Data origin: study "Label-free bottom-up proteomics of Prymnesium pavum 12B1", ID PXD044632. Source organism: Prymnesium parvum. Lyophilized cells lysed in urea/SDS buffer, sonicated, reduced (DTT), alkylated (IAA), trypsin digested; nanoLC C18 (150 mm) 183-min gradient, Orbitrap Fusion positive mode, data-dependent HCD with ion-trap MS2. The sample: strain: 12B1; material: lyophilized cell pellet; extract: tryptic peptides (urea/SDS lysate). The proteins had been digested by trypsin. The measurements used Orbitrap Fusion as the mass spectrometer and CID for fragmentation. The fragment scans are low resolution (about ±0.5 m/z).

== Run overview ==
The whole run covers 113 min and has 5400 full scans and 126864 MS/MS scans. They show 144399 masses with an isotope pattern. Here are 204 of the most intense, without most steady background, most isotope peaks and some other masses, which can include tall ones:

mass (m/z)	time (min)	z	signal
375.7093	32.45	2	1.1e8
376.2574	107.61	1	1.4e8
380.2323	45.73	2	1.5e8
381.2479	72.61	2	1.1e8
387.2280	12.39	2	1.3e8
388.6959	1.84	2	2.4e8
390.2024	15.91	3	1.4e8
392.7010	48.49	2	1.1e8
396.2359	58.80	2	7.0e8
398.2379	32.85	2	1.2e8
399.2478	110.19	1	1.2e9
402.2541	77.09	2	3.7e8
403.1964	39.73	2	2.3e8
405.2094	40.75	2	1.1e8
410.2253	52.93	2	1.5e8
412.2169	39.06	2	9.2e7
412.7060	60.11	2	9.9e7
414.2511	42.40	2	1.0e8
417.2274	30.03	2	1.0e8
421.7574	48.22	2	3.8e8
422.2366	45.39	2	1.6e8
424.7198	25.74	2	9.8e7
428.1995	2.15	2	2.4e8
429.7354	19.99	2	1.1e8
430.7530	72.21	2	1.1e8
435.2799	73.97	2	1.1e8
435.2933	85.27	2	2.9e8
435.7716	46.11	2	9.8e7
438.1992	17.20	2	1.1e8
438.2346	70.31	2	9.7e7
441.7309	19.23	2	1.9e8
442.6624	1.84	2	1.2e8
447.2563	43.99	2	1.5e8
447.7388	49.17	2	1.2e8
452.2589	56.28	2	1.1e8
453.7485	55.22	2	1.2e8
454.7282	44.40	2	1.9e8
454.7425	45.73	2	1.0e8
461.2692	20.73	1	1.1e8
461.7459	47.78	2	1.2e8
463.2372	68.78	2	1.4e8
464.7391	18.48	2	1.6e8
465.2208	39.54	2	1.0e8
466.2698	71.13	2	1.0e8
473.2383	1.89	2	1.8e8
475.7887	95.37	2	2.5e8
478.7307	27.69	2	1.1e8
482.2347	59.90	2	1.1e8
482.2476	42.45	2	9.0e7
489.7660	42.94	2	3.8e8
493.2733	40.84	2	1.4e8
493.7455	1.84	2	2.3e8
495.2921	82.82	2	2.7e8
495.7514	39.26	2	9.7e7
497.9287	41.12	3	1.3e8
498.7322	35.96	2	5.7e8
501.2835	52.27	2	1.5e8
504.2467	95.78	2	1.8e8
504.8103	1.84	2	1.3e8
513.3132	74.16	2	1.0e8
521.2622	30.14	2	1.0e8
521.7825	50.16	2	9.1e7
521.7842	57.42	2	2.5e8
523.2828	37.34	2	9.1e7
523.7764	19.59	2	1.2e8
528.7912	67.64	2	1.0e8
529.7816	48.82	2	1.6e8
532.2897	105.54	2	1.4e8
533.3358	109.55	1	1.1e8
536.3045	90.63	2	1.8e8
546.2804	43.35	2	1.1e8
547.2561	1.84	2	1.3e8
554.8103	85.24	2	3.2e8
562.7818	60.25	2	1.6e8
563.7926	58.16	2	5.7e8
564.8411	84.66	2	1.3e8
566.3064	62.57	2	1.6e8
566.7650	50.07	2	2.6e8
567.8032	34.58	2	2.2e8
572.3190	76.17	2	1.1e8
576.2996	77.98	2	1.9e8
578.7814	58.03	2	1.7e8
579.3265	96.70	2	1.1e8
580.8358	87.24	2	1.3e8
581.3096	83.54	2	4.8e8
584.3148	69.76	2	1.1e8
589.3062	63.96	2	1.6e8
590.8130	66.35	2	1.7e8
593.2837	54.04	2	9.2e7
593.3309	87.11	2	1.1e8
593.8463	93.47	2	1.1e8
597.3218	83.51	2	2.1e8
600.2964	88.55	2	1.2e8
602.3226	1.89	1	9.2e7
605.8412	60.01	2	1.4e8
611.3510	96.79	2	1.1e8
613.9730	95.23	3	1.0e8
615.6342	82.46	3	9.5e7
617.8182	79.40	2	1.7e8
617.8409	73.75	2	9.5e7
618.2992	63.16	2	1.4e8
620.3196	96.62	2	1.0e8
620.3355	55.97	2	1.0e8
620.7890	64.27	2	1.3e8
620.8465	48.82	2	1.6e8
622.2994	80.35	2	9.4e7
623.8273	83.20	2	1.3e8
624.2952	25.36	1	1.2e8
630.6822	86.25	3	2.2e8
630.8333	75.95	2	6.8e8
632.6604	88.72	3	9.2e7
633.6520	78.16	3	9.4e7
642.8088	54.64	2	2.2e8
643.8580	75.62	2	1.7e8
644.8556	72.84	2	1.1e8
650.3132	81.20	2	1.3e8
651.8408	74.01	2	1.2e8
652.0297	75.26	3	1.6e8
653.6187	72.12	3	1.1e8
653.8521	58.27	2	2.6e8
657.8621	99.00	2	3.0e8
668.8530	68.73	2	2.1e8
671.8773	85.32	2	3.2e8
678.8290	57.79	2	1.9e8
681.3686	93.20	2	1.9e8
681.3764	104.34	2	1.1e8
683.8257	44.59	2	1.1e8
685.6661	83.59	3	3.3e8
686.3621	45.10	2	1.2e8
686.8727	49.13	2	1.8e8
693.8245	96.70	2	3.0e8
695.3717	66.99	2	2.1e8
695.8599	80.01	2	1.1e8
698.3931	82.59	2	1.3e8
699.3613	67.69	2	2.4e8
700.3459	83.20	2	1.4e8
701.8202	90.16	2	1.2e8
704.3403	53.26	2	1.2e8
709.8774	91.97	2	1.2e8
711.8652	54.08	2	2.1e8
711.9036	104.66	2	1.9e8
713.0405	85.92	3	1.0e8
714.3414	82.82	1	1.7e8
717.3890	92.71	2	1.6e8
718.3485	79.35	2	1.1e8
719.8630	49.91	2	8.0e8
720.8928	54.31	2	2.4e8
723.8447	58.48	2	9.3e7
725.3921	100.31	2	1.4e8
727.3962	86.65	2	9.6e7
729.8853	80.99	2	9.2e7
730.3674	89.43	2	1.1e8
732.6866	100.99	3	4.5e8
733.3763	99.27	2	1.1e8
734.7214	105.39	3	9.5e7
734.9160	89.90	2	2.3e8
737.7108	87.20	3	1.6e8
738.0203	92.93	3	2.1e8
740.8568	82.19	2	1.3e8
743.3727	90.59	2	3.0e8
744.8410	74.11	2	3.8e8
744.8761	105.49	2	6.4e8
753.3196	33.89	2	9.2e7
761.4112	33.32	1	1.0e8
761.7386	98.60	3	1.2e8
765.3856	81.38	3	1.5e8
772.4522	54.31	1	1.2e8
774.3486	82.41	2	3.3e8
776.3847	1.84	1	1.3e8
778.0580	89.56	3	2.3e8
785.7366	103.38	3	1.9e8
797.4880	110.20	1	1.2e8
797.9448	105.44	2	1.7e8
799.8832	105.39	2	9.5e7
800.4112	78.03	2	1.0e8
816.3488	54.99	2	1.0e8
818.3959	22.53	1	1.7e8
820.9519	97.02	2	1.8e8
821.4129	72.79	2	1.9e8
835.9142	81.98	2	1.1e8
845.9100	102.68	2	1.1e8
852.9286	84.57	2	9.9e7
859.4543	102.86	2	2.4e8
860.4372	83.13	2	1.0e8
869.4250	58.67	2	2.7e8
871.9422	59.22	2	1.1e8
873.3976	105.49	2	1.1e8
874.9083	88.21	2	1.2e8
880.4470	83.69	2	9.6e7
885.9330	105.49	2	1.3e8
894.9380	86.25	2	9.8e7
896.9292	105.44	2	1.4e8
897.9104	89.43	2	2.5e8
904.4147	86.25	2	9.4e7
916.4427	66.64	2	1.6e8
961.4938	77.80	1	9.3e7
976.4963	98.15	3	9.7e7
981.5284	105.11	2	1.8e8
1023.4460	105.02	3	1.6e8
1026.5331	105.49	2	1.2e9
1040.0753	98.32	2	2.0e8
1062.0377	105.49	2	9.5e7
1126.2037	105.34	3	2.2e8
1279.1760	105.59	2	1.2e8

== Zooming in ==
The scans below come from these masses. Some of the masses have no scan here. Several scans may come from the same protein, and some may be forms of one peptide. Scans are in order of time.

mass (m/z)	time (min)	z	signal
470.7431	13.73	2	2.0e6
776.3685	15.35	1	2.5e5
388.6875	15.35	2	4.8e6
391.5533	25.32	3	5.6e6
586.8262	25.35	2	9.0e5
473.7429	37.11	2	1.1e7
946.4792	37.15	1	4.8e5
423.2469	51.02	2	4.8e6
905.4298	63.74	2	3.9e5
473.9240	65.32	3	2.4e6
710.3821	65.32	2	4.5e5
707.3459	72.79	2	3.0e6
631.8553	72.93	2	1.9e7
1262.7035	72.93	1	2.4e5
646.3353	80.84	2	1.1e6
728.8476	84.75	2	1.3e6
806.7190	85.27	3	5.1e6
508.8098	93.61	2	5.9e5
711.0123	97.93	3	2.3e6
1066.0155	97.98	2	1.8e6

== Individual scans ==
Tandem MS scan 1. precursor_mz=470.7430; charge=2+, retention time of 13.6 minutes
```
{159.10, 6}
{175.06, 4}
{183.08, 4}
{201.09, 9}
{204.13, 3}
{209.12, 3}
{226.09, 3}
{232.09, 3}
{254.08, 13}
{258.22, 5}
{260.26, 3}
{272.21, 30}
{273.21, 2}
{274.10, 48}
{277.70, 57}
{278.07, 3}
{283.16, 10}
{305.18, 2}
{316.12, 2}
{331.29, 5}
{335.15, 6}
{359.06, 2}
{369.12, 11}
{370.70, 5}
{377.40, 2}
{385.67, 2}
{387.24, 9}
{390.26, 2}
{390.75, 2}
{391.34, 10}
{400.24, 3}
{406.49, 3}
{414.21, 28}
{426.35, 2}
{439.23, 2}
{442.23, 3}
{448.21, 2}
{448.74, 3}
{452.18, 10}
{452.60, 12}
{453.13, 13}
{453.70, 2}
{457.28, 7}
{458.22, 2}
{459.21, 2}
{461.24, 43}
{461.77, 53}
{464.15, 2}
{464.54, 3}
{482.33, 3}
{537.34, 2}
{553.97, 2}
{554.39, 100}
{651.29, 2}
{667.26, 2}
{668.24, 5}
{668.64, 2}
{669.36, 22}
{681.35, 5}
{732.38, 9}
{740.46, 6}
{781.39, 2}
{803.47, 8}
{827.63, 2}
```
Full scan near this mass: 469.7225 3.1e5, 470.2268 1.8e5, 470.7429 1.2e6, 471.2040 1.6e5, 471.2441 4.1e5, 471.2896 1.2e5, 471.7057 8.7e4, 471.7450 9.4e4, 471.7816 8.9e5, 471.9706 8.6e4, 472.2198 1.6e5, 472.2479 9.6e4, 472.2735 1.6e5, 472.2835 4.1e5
Hits:
1. [Acetyl]-ASADPGKPR (confident, 99%)
Source protein: Ras-related GTP-binding protein (AB1Y20_016091, A0AB34K3A2)
Peak assignments: y1 = 175.06; y3 = 400.24; y4 = 457.28; y5 = 554.39; y5++ = 277.70; y7 = 740.46; y7++ = 370.70; y8++ = 414.21; b2 = 201.09; b4 = 387.24; y5-NH3 = 537.34; b2-H2O = 183.08; b3-H2O = 254.08; b4-H2O = 369.12; b3 or y2 = 272.21; y6 or b7 = 669.36; prec-H2O++ = 461.77; y4 isotope = 458.22

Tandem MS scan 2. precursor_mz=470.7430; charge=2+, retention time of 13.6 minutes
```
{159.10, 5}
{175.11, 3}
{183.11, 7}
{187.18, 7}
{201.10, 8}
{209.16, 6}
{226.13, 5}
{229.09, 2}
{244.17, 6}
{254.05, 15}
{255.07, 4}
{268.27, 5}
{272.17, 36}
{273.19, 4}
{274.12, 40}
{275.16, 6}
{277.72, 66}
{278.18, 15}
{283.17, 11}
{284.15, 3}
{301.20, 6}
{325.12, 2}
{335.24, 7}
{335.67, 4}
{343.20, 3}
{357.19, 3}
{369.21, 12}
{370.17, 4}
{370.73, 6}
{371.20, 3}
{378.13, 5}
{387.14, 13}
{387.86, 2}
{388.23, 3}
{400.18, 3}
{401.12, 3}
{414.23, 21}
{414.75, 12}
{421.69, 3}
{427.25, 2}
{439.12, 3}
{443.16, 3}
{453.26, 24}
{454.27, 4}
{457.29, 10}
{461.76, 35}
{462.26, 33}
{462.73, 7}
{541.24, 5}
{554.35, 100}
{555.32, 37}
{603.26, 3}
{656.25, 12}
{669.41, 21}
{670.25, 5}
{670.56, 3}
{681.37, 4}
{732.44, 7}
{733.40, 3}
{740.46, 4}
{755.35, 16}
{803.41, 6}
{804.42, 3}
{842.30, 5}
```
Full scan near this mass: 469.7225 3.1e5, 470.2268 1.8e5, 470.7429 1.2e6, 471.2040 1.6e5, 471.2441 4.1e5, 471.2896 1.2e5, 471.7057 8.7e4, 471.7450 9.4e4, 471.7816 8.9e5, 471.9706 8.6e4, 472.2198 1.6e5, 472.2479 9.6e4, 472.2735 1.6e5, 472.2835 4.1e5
The same precursor as scan 1 and at about the same time. Shared peaks include that scan's b4, y1, y3, y4, y5, y5++, y7 and y8++.
Hits:
1. [Acetyl]-ASADPGKPR (confident, 99%)
Source protein: Ras-related GTP-binding protein (AB1Y20_016091, A0AB34K3A2)
Peak assignments: y1 = 175.11; y3 = 400.18; y4 = 457.29; y5 = 554.35; y5++ = 277.72; y6 = 669.41; y7 = 740.46; y8++ = 414.23; b2 = 201.10; b4 = 387.14; b6 = 541.24; b2-H2O = 183.11; b3-H2O = 254.05; b4-H2O = 369.21; a3 = 244.17; y2 or b3 = 272.17; prec-H2O++ = 461.76; b4-H2O isotope = 370.17; y5 isotope = 555.32; y6 isotope = 670.25

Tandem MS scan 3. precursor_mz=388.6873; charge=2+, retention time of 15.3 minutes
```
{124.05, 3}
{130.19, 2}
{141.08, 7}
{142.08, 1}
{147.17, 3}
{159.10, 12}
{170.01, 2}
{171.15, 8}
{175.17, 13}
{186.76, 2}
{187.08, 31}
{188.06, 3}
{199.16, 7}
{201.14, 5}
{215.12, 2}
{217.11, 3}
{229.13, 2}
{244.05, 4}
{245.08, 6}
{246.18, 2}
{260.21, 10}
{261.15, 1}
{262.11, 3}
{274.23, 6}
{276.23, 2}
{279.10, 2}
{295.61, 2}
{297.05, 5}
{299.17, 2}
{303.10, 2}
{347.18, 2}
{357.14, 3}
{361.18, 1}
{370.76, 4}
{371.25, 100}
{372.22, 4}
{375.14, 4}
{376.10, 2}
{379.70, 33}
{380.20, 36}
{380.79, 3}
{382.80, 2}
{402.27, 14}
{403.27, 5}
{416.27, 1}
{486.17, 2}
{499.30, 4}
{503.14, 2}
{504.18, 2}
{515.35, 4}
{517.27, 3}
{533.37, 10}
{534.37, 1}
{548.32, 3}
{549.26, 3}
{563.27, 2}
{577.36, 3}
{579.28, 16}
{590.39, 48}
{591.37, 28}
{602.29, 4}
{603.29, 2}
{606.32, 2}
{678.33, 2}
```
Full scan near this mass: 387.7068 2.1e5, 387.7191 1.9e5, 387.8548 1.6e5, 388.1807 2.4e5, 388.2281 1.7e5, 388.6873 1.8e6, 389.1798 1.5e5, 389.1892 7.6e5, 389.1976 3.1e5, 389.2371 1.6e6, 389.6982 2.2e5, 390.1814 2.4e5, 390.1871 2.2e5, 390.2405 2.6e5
Hits:
1. GEGMQVR (probable, 95%)
Source protein: Beta-adaptin appendage C-terminal subdomain domain-containing protein (AB1Y20_007749, A0AB34IUV0)
Peak assignments: y1 = 175.17; y2 = 274.23; y3 = 402.27; y4 = 533.37; y5 = 590.39; b2 = 187.08; b3 = 244.05; b4 = 375.14; b5 = 503.14; b6 = 602.29; y4-H2O = 515.35; b4-H2O = 357.14; a2 = 159.10; prec-H2O++ = 379.70; y3 isotope = 403.27; y4 isotope = 534.37

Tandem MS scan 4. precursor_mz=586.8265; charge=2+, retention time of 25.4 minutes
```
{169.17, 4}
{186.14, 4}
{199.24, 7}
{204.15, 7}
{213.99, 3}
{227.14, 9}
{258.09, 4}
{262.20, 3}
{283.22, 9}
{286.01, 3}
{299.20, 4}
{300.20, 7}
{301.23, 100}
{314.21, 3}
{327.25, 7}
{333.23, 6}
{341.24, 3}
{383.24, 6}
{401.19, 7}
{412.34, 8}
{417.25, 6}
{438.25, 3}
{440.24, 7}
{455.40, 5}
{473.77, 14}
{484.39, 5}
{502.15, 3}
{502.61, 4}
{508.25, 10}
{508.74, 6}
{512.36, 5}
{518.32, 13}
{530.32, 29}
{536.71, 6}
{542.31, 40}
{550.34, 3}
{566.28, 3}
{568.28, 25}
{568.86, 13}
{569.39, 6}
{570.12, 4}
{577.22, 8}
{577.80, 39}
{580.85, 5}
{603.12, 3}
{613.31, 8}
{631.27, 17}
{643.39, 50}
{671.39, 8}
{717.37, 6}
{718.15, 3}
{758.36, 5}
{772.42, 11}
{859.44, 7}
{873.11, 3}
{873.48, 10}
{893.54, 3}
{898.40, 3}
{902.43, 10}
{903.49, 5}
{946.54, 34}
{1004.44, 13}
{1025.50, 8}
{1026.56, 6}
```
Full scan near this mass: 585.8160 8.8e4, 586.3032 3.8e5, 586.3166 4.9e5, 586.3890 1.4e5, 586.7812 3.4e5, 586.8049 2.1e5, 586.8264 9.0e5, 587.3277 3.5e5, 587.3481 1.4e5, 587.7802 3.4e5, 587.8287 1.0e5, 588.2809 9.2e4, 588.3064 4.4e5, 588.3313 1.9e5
Hits:
1. LLSTDPEAAKK (confident, 99%)
Source protein: Beta-adaptin appendage C-terminal subdomain domain-containing protein (AB1Y20_007749, A0AB34IUV0)
Peak assignments: y4 = 417.25; y6 = 643.39; y7 = 758.36; y8 = 859.44; y9 = 946.54; y9++ = 473.77; b2 = 227.14; b3 = 314.21; b5 = 530.32; b9 = 898.40; b5-H2O = 512.36; a2 = 199.24; prec-H2O++ = 577.80

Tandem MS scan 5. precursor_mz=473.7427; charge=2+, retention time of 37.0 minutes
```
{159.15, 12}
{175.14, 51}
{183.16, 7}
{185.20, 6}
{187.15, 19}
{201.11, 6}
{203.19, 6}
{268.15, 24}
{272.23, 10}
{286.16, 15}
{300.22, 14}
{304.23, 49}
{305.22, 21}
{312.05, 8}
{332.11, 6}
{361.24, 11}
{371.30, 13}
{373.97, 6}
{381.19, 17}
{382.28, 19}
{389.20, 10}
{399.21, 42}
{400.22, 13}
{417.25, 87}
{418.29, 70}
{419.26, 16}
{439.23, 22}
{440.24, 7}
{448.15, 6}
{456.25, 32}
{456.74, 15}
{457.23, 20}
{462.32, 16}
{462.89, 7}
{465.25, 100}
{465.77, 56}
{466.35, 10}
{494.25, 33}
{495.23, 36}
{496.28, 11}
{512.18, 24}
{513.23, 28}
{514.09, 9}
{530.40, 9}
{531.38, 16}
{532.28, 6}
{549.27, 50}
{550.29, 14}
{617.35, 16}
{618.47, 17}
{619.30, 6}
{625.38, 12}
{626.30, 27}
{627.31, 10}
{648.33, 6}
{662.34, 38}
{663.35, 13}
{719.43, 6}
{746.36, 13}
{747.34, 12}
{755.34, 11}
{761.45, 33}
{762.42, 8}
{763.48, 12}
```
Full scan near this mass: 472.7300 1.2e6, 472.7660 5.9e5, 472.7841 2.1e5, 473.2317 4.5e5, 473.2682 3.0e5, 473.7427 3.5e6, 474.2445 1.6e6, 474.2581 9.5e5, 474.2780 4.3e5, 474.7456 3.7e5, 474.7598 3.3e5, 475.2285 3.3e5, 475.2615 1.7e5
Hits:
1. EAESIIER (confident, 99%)
Source protein: Beta-adaptin appendage C-terminal subdomain domain-containing protein (AB1Y20_007749, A0AB34IUV0)
Peak assignments: y1 = 175.14; y2 = 304.23; y5 = 617.35; y6 = 746.36; y6++ = 373.97; b2 = 201.11; y2-H2O = 286.16; b2-H2O = 183.16; b3-H2O = 312.05; b5-H2O = 512.18; b6-H2O = 625.38; b4-H2O or y3-H2O = 399.21; y3 or b4 = 417.25; y4 or b5 = 530.40

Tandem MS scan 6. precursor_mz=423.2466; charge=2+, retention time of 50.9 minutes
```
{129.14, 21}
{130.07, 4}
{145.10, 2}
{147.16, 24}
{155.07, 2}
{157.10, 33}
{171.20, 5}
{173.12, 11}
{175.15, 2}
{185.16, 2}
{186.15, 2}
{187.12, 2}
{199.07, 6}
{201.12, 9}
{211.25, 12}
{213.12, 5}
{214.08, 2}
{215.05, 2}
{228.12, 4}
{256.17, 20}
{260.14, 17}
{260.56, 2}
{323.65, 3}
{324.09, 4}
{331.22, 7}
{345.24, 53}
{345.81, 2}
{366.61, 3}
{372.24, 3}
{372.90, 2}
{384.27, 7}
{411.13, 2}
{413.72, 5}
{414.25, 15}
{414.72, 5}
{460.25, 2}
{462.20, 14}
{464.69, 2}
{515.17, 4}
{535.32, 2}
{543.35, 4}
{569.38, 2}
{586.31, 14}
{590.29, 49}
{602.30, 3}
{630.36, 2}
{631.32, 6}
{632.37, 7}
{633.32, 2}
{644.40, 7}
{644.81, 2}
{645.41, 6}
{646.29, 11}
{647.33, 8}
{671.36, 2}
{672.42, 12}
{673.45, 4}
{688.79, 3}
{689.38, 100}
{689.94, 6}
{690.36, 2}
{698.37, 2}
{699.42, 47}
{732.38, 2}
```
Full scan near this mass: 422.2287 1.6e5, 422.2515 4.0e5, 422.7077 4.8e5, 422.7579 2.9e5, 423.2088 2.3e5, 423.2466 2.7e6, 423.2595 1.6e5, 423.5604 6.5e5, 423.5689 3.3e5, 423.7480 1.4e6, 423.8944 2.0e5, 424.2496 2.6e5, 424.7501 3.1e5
Hits:
1. GVVQMAIK (confident, 99%)
Source protein: Beta-adaptin appendage C-terminal subdomain domain-containing protein (AB1Y20_007749, A0AB34IUV0)
Peak assignments: y1 = 147.16; y2 = 260.14; y3 = 331.22; y4 = 462.20; y5 = 590.29; y6 = 689.38; y6++ = 345.24; b2 = 157.10; b3 = 256.17; b4 = 384.27; b5 = 515.17; b6 = 586.31; b7 = 699.42; y6-NH3 = 672.42; b6-NH3 = 569.38; a3 = 228.12; a2 or y1-H2O = 129.14; prec-H2O++ = 414.25; y6-NH3 isotope = 673.45

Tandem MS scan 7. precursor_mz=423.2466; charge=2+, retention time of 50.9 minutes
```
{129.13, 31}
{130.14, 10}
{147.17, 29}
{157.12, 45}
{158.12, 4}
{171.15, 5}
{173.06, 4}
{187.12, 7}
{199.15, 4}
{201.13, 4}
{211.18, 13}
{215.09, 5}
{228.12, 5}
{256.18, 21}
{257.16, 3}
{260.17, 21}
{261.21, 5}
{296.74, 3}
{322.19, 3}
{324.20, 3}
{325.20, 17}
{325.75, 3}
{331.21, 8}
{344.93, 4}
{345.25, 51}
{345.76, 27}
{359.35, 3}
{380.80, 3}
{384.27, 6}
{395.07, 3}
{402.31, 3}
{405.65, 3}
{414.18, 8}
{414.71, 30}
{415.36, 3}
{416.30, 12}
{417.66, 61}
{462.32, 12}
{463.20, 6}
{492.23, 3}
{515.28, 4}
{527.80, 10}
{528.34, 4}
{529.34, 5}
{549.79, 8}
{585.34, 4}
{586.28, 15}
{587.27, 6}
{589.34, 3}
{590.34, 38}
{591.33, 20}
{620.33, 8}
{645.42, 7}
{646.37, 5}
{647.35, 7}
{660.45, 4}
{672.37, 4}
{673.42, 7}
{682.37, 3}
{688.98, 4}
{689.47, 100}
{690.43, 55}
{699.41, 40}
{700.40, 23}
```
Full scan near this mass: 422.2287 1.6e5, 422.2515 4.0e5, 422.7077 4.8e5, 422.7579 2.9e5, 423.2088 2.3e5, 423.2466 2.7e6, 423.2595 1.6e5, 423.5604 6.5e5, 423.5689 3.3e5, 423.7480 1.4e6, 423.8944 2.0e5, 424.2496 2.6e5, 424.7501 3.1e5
The same precursor as scan 6 and at about the same time. The peaks in common include scan 6's b7, y1, y2, y3, y4, y5, y6 and y6++.
Hits:
1. GVVQMAIK (confident, 99%)
Source protein: Beta-adaptin appendage C-terminal subdomain domain-containing protein (AB1Y20_007749, A0AB34IUV0)
Peak assignments: y1 = 147.17; y2 = 260.17; y3 = 331.21; y4 = 462.32; y5 = 590.34; y6 = 689.47; y6++ = 345.25; b2 = 157.12; b3 = 256.18; b4 = 384.27; b5 = 515.28; b6 = 586.28; b7 = 699.41; y6-NH3 = 672.37; b7-NH3 = 682.37; a2 = 129.13; a3 = 228.12; prec-H2O++ = 414.71; b6 isotope = 587.27; y6 isotope = 690.43; b7 isotope = 700.40

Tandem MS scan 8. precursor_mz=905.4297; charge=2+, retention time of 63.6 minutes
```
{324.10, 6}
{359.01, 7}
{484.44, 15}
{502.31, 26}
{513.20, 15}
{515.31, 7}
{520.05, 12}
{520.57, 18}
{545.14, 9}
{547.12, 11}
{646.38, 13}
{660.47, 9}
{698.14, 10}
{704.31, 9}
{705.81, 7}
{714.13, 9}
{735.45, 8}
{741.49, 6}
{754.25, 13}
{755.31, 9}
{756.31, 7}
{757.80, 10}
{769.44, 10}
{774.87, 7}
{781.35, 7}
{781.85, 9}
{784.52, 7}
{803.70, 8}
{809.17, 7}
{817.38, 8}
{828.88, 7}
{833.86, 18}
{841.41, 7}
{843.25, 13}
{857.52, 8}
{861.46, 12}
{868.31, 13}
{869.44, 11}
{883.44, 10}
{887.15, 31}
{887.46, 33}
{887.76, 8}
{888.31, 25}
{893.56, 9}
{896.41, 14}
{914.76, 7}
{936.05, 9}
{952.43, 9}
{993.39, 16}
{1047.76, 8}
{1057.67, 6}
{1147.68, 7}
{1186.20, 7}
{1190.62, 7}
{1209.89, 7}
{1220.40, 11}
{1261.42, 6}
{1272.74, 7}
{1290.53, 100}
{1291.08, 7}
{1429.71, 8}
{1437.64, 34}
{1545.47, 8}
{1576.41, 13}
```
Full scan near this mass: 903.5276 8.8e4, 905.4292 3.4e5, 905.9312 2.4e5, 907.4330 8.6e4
Hits:
1. [Acetyl]-TTKFPSLGGSNASGNDSK (probable, 90%)
Source protein: Beta-adaptin appendage C-terminal subdomain domain-containing protein (AB1Y20_007749, A0AB34IUV0)
Peak assignments: y11 = 993.39; y14 = 1290.53; y15 = 1437.64; y17++ = 833.86; b6 = 704.31; b7 = 817.38; b4-H2O = 502.31; b8-NH3 = 857.52; y5 or b4 = 520.05; prec-H2O++ = 896.41

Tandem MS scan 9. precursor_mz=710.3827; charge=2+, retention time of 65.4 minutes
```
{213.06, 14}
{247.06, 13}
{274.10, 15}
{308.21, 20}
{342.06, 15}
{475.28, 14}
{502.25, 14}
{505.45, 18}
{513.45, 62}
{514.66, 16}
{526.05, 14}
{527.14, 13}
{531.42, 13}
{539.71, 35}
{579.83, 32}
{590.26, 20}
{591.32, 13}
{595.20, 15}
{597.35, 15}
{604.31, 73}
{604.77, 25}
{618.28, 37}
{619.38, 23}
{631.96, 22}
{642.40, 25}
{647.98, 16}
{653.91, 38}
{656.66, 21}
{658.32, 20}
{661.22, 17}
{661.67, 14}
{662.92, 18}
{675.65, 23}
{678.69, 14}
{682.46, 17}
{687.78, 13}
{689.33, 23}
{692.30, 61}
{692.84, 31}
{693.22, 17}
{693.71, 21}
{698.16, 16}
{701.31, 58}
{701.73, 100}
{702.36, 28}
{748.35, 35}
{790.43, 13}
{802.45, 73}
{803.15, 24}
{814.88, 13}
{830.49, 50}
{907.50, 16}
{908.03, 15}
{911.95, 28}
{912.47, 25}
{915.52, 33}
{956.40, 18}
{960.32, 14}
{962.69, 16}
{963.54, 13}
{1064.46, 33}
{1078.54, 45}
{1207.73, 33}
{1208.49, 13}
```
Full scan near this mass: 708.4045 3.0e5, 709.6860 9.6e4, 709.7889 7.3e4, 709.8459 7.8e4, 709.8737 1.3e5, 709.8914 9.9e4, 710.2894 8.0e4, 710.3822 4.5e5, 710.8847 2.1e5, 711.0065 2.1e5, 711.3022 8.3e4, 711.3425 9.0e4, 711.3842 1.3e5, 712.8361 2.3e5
Hits:
1. IVEYLC[Carbamidomethyl]EPLRK (confident, 99%)
Source protein: Beta-adaptin appendage C-terminal subdomain domain-containing protein (AB1Y20_007749, A0AB34IUV0)
Peak assignments: y4 = 513.45; y5 = 642.40; y6 = 802.45; y7 = 915.52; y8 = 1078.54; y8++ = 539.71; y9 = 1207.73; y9++ = 604.31; y10++ = 653.91; b2 = 213.06; b5 = 618.28; b7 = 907.50; prec-H2O++ = 701.73

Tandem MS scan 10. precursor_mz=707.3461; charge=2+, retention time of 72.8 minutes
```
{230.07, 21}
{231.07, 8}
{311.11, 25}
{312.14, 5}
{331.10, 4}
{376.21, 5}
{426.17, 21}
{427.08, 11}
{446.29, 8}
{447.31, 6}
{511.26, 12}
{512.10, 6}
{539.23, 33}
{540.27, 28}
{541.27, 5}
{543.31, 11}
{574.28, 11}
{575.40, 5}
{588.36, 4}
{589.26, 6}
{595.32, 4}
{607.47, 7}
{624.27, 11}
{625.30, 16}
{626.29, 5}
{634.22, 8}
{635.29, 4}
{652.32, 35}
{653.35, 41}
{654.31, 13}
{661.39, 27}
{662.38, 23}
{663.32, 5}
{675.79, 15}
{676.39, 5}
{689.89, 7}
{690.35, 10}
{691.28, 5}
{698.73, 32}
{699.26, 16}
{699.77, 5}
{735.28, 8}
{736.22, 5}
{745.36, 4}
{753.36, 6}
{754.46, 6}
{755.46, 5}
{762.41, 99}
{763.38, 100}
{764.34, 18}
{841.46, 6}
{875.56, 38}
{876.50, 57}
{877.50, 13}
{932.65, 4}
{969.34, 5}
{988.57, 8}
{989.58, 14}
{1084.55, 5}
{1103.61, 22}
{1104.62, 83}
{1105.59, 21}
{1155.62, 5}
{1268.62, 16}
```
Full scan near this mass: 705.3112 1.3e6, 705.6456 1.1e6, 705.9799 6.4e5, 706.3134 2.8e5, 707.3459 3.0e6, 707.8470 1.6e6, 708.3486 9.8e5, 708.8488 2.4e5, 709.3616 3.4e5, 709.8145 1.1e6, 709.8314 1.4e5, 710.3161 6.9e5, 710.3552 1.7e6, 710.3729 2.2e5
Hits:
1. YM[Oxidation]DLITSQDALK (confident, 99%)
Source protein: Beta-adaptin appendage C-terminal subdomain domain-containing protein (AB1Y20_007749, A0AB34IUV0)
Peak assignments: y4 = 446.29; y5 = 574.28; y6 = 661.39; y7 = 762.41; y8 = 875.56; y9 = 988.57; y10 = 1103.61; b2 = 311.11; b3 = 426.17; b4 = 539.23; b5 = 652.32; b6 = 753.36; y7-NH3 = 745.36; y10-H2O++ = 543.31; b5-H2O = 634.22; b6-H2O = 735.28; a4 = 511.26; a5 = 624.27; prec-H2O++ = 698.73; y5 isotope = 575.40; b6-H2O isotope = 736.22

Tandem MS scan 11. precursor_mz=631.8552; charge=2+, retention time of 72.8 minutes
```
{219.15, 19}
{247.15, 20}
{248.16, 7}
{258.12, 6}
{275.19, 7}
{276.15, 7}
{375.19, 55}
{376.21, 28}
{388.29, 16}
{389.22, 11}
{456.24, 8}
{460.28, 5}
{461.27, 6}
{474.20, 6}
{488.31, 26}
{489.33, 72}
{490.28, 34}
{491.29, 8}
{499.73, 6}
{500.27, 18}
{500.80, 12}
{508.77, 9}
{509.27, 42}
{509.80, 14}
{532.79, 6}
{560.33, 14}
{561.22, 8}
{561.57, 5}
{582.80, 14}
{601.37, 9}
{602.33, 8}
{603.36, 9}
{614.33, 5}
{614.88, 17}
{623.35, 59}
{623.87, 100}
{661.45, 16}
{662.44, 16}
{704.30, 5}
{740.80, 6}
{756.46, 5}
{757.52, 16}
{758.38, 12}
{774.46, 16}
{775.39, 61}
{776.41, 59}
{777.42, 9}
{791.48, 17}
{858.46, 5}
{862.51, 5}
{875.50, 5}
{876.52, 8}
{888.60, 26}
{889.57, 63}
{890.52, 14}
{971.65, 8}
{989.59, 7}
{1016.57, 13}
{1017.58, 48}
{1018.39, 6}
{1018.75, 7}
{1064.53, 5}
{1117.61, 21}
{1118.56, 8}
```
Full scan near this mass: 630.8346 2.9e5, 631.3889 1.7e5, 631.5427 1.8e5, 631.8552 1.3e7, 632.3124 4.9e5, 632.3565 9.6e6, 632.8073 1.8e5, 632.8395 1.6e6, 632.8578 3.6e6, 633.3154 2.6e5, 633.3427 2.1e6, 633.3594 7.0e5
Hits:
1. VFQINTATLQK (confident, 99%)
Source protein: Beta-adaptin appendage C-terminal subdomain domain-containing protein (AB1Y20_007749, A0AB34IUV0)
Peak assignments: y2 = 275.19; y3 = 388.29; y4 = 489.33; y5 = 560.33; y6 = 661.45; y7 = 775.39; y8 = 888.60; y9 = 1016.57; y9++ = 509.27; b2 = 247.15; b3 = 375.19; b4 = 488.31; b5 = 602.33; b7 = 774.46; b8 = 875.50; y2-NH3 = 258.12; b7-H2O = 756.46; b8-NH3 = 858.46; b9-NH3 = 971.65; a2 = 219.15; a4 = 460.28; y7-H2O or b7-NH3 = 757.52; prec-H2O++ = 623.35

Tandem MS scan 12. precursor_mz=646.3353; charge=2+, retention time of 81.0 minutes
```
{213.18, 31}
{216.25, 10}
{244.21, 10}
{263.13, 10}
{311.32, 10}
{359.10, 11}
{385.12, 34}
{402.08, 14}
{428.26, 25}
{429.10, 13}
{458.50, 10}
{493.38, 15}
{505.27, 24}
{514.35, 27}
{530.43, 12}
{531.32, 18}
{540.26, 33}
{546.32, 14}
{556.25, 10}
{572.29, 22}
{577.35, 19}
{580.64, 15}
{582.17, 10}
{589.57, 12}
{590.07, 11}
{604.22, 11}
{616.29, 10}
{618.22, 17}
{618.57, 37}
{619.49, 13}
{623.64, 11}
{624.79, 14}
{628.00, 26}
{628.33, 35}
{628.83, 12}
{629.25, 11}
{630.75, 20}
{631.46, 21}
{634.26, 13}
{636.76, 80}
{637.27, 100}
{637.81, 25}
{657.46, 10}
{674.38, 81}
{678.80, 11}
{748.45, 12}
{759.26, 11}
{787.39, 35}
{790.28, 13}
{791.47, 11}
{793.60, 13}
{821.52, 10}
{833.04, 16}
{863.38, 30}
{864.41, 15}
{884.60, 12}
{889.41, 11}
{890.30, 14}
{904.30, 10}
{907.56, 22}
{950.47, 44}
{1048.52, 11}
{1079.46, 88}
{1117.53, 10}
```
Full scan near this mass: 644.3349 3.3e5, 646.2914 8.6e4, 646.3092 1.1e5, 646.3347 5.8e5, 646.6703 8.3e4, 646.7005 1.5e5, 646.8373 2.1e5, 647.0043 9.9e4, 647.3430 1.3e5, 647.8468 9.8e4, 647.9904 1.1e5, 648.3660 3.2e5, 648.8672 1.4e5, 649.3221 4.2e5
Relative to scan 9, this peptide measures about 128.09 Da lighter. Shared peaks include that scan's b2 and b7. Shifted by that mass: scan 9's y4 to 385.12 (y3 here), y5 to 514.35 (y4 here), y6 to 674.38 (y5 here), y7 to 787.39 (y6 here), y8 to 950.47 (y7 here).
Hits:
1. IVEYLC[Carbamidomethyl]EPLR (confident, 99%)
Source protein: Beta-adaptin appendage C-terminal subdomain domain-containing protein (AB1Y20_007749, A0AB34IUV0)
Peak assignments: y3 = 385.12; y4 = 514.35; y5 = 674.38; y6 = 787.39; y7 = 950.47; y8 = 1079.46; y8++ = 540.26; b2 = 213.18; b4 = 505.27; b7 = 907.56; b9 = 1117.53; b7-H2O = 889.41; prec-H2O++ = 637.27

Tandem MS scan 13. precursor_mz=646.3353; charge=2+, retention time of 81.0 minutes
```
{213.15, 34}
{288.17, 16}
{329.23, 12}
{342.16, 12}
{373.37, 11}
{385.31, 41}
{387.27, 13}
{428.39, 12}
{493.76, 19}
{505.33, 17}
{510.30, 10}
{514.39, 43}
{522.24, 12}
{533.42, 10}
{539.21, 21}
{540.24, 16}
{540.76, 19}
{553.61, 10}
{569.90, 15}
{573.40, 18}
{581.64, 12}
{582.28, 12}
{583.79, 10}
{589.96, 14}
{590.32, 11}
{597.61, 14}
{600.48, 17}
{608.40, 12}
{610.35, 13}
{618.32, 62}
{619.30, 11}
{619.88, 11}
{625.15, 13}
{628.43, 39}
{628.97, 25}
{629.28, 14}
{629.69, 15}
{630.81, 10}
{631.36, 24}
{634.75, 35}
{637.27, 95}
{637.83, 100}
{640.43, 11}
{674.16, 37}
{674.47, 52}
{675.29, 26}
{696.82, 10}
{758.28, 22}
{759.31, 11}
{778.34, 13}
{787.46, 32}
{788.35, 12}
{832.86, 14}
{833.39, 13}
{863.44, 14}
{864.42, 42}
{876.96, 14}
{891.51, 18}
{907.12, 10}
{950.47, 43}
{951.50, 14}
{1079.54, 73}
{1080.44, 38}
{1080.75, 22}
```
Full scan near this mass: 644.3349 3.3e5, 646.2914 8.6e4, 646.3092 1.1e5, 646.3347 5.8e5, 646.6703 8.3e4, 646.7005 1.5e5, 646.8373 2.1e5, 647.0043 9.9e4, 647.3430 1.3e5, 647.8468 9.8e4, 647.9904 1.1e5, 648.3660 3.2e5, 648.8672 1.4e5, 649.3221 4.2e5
The same precursor as scan 12 and at about the same time. Shared peaks include scan 12's b2, b4, y3, y4, y5, y6, y7 and y8.
Hits:
1. IVEYLC[Carbamidomethyl]EPLR (confident, 99%)
Source protein: Beta-adaptin appendage C-terminal subdomain domain-containing protein (AB1Y20_007749, A0AB34IUV0)
Peak assignments: y2 = 288.17; y3 = 385.31; y4 = 514.39; y5 = 674.47; y6 = 787.46; y7 = 950.47; y8 = 1079.54; y9++ = 589.96; b2 = 213.15; b3 = 342.16; b4 = 505.33; b5 = 618.32; b6 = 778.34; prec-H2O++ = 637.83; b5 isotope = 619.30; y5 isotope = 675.29; y6 isotope = 788.35; y7 isotope = 951.50; y8 isotope = 1080.44

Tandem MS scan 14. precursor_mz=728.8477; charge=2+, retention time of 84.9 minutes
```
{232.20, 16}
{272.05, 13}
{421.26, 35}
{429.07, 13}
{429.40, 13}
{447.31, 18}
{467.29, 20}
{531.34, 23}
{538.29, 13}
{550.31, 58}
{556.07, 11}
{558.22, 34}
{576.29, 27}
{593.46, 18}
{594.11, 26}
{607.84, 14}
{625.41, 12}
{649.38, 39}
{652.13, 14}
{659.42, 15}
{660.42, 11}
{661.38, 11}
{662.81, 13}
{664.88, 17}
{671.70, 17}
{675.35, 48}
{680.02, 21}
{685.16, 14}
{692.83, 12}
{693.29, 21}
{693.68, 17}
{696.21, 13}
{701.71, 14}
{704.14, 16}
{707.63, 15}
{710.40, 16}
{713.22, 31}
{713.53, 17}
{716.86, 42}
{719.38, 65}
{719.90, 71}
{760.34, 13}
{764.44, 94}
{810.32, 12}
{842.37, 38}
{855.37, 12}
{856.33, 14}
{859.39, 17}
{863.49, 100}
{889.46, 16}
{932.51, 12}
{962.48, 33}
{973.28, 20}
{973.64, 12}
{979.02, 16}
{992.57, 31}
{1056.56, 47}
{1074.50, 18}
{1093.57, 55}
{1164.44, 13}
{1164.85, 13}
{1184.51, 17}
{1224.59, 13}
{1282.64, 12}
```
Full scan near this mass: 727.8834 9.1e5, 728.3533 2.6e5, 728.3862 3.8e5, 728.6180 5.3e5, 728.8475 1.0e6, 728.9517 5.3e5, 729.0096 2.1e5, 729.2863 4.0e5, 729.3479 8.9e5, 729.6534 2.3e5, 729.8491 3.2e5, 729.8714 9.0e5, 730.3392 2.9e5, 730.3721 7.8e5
Hits:
1. EYATEVDVEFVR (confident, 99%)
Source protein: Beta-adaptin appendage C-terminal subdomain domain-containing protein (AB1Y20_007749, A0AB34IUV0)
Peak assignments: y3 = 421.26; y4 = 550.31; y5 = 649.38; y6 = 764.44; y7 = 863.49; y8 = 992.57; y9 = 1093.57; b5 = 594.11; b6 = 693.29; b11 = 1282.64; b5-H2O = 576.29; b6-H2O = 675.35; b8-H2O = 889.46; prec-H2O++ = 719.90

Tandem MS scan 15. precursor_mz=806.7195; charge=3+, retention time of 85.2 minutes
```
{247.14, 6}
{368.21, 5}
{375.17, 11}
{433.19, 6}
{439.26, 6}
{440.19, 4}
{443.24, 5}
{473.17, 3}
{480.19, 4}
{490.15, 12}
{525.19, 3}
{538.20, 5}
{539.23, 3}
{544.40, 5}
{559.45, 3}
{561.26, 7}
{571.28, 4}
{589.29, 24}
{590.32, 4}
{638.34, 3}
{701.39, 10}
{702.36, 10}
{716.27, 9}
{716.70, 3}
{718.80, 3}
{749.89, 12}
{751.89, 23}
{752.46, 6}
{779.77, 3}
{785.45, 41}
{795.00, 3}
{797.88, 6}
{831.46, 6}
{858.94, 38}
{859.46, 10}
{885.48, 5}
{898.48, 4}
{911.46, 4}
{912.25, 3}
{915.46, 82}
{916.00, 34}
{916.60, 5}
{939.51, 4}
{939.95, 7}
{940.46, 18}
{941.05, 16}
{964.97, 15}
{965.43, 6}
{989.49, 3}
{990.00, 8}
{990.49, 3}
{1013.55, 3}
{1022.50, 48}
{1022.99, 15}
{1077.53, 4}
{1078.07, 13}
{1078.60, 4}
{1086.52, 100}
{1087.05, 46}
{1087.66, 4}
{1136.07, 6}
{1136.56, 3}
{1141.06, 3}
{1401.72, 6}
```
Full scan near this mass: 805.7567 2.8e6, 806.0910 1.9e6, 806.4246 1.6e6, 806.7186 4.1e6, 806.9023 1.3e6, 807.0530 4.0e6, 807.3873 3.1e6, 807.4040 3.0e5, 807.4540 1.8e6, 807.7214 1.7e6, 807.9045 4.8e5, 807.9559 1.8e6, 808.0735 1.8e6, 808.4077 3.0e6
Hits:
1. M[Oxidation]VQDVLTLATQDSDNPDLRDR (confident, 99%)
Source protein: Beta-adaptin appendage C-terminal subdomain domain-containing protein (AB1Y20_007749, A0AB34IUV0)
Peak assignments: y4 = 559.45; y7 = 885.48; y7++ = 443.24; y9++ = 544.40; y12++ = 716.27; y13++ = 751.89; y15++ = 858.94; y16++ = 915.46; y17++ = 964.97; y18++ = 1022.50; y19++ = 1086.52; y20++ = 1136.07; b2 = 247.14; b3 = 375.17; b4 = 490.15; b5 = 589.29; y18-H2O++ = 1013.55; y19-H2O++ = 1077.53; b4-NH3 = 473.17; b5-H2O = 571.28; b7-H2O = 785.45; b8-H2O = 898.48; a5 = 561.26; b5 isotope = 590.32

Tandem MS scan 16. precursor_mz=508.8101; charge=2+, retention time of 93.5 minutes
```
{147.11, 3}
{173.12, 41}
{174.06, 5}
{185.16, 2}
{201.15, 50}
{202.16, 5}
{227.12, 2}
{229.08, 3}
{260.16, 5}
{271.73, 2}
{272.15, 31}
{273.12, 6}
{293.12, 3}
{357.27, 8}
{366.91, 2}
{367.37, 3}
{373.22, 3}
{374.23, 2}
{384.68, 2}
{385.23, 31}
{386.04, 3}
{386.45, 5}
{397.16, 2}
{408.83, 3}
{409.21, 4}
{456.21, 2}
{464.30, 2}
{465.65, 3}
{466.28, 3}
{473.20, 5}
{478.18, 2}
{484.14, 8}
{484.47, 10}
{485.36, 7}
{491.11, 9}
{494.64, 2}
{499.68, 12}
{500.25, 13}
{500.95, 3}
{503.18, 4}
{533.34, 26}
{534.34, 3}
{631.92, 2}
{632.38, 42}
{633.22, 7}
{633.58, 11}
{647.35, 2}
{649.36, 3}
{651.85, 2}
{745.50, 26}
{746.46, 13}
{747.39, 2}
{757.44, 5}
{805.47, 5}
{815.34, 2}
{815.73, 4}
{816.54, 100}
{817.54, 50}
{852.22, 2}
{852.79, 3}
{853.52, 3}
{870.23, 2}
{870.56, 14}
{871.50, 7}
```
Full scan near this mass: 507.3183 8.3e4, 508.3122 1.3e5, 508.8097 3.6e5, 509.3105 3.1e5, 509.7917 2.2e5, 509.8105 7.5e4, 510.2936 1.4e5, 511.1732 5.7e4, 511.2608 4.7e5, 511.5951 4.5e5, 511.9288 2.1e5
Hits:
1. SLALVC[Carbamidomethyl]ILK (confident, 99%)
Source protein: Ras-related GTP-binding protein (AB1Y20_016091, A0AB34K3A2)
Peak assignments: y1 = 147.11; y2 = 260.16; y4 = 533.34; y5 = 632.38; y6 = 745.50; y7 = 816.54; b2 = 201.15; b3 = 272.15; b4 = 385.23; b5 = 484.47; b7 = 757.44; b8 = 870.56; b5-H2O = 466.28; a2 = 173.12; a4 = 357.27; prec-H2O++ = 499.68; b4 isotope = 386.04; y4 isotope = 534.34; y5 isotope = 633.22; y6 isotope = 746.46; y7 isotope = 817.54; b8 isotope = 871.50

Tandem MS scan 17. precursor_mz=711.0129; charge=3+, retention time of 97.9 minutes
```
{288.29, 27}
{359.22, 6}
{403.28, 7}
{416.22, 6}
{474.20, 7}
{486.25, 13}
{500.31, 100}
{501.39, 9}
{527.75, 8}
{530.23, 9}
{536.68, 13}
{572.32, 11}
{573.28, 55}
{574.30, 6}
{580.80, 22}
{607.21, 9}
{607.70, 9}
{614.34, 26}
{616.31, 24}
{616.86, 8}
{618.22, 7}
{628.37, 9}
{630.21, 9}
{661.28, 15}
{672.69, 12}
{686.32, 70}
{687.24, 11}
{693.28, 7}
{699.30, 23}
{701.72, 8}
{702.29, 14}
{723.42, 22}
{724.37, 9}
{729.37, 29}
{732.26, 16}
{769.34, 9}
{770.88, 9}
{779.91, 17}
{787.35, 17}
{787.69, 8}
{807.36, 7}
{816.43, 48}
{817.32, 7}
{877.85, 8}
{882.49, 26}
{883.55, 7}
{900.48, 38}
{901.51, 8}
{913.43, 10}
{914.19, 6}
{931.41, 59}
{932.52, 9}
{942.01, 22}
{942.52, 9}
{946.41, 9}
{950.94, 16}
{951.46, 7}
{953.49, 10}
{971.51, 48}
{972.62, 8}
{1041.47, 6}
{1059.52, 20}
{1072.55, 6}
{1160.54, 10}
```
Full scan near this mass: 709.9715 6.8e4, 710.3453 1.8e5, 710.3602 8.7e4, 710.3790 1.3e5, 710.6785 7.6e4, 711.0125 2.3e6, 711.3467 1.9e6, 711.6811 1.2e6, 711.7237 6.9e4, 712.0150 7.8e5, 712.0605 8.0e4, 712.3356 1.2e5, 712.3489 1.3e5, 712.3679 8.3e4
Hits:
1. MVQDVLTLATQDSDNPDLR (confident, 99%)
Source protein: Beta-adaptin appendage C-terminal subdomain domain-containing protein (AB1Y20_007749, A0AB34IUV0)
Peak assignments: y2 = 288.29; y3 = 403.28; y4 = 500.31; y5 = 614.34; y6 = 729.37; y7 = 816.43; y8 = 931.41; y9 = 1059.52; y9++ = 530.23; y10 = 1160.54; y10++ = 580.80; y11++ = 616.31; y12++ = 672.69; y13++ = 723.42; y14++ = 779.91; y17++ = 950.94; b3 = 359.22; b4 = 474.20; b5 = 573.28; b6 = 686.32; b7 = 787.35; b8 = 900.48; b9 = 971.51; b9++ = 486.25; b10 = 1072.55; b10++ = 536.68; y9-H2O = 1041.47; y14-H2O++ = 770.88; y17-H2O++ = 942.01; b7-H2O = 769.34; b8-H2O = 882.49; b9-H2O = 953.49; b10-H2O++ = 527.75; b15-H2O++ = 807.36; y8-H2O or b17-H2O++ = 913.43; y4 isotope = 501.39; b5 isotope = 574.30; b6 isotope = 687.24; y7 isotope = 817.32; b8 isotope = 901.51; y8 isotope = 932.52; b9 isotope = 972.62

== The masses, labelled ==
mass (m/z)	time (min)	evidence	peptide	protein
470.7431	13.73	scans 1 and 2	[Acetyl]-ASADPGKPR	Ras-related GTP-binding protein (A0AB34K3A2)
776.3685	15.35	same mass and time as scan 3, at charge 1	GEGMQVR	Beta-adaptin appendage C-terminal subdomain domain-containing protein (A0AB34IUV0)
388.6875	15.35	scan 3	GEGMQVR	Beta-adaptin appendage C-terminal subdomain domain-containing protein (A0AB34IUV0)
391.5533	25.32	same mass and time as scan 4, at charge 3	LLSTDPEAAKK	Beta-adaptin appendage C-terminal subdomain domain-containing protein (A0AB34IUV0)
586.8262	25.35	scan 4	LLSTDPEAAKK	Beta-adaptin appendage C-terminal subdomain domain-containing protein (A0AB34IUV0)
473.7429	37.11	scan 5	EAESIIER	Beta-adaptin appendage C-terminal subdomain domain-containing protein (A0AB34IUV0)
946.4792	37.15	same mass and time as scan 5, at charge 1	EAESIIER	Beta-adaptin appendage C-terminal subdomain domain-containing protein (A0AB34IUV0)
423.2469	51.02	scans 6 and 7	GVVQMAIK	Beta-adaptin appendage C-terminal subdomain domain-containing protein (A0AB34IUV0)
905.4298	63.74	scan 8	[Acetyl]-TTKFPSLGGSNASGNDSK	Beta-adaptin appendage C-terminal subdomain domain-containing protein (A0AB34IUV0)
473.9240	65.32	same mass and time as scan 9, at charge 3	IVEYLC[Carbamidomethyl]EPLRK	Beta-adaptin appendage C-terminal subdomain domain-containing protein (A0AB34IUV0)
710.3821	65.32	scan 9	IVEYLC[Carbamidomethyl]EPLRK	Beta-adaptin appendage C-terminal subdomain domain-containing protein (A0AB34IUV0)
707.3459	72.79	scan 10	YM[Oxidation]DLITSQDALK	Beta-adaptin appendage C-terminal subdomain domain-containing protein (A0AB34IUV0)
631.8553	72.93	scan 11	VFQINTATLQK	Beta-adaptin appendage C-terminal subdomain domain-containing protein (A0AB34IUV0)
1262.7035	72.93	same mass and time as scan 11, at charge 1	VFQINTATLQK	Beta-adaptin appendage C-terminal subdomain domain-containing protein (A0AB34IUV0)
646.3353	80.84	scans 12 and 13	IVEYLC[Carbamidomethyl]EPLR	Beta-adaptin appendage C-terminal subdomain domain-containing protein (A0AB34IUV0)
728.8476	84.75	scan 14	EYATEVDVEFVR	Beta-adaptin appendage C-terminal subdomain domain-containing protein (A0AB34IUV0)
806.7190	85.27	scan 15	M[Oxidation]VQDVLTLATQDSDNPDLRDR	Beta-adaptin appendage C-terminal subdomain domain-containing protein (A0AB34IUV0)
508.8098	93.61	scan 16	SLALVC[Carbamidomethyl]ILK	Ras-related GTP-binding protein (A0AB34K3A2)
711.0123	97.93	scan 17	MVQDVLTLATQDSDNPDLR	Beta-adaptin appendage C-terminal subdomain domain-containing protein (A0AB34IUV0)
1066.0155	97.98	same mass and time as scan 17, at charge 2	MVQDVLTLATQDSDNPDLR	Beta-adaptin appendage C-terminal subdomain domain-containing protein (A0AB34IUV0)

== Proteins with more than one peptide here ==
- Scans 1, 2 and 16: 2 peptides of Ras-related GTP-binding protein (AB1Y20_016091, A0AB34K3A2). These scans cover residues 2-10 and 283-291 of its 325 residues.
- Scans 3, 4, 5, 6, 7, 8, 9, 10, 11, 12, 13, 14, 15 and 17: 12 peptides of Beta-adaptin appendage C-terminal subdomain domain-containing protein (AB1Y20_007749, A0AB34IUV0). These scans cover residues 2-19, 132-142, 211-221, 251-258, 281-292, 374-385, 516-536, 543-553, 702-708 and 785-792 of its 923 residues.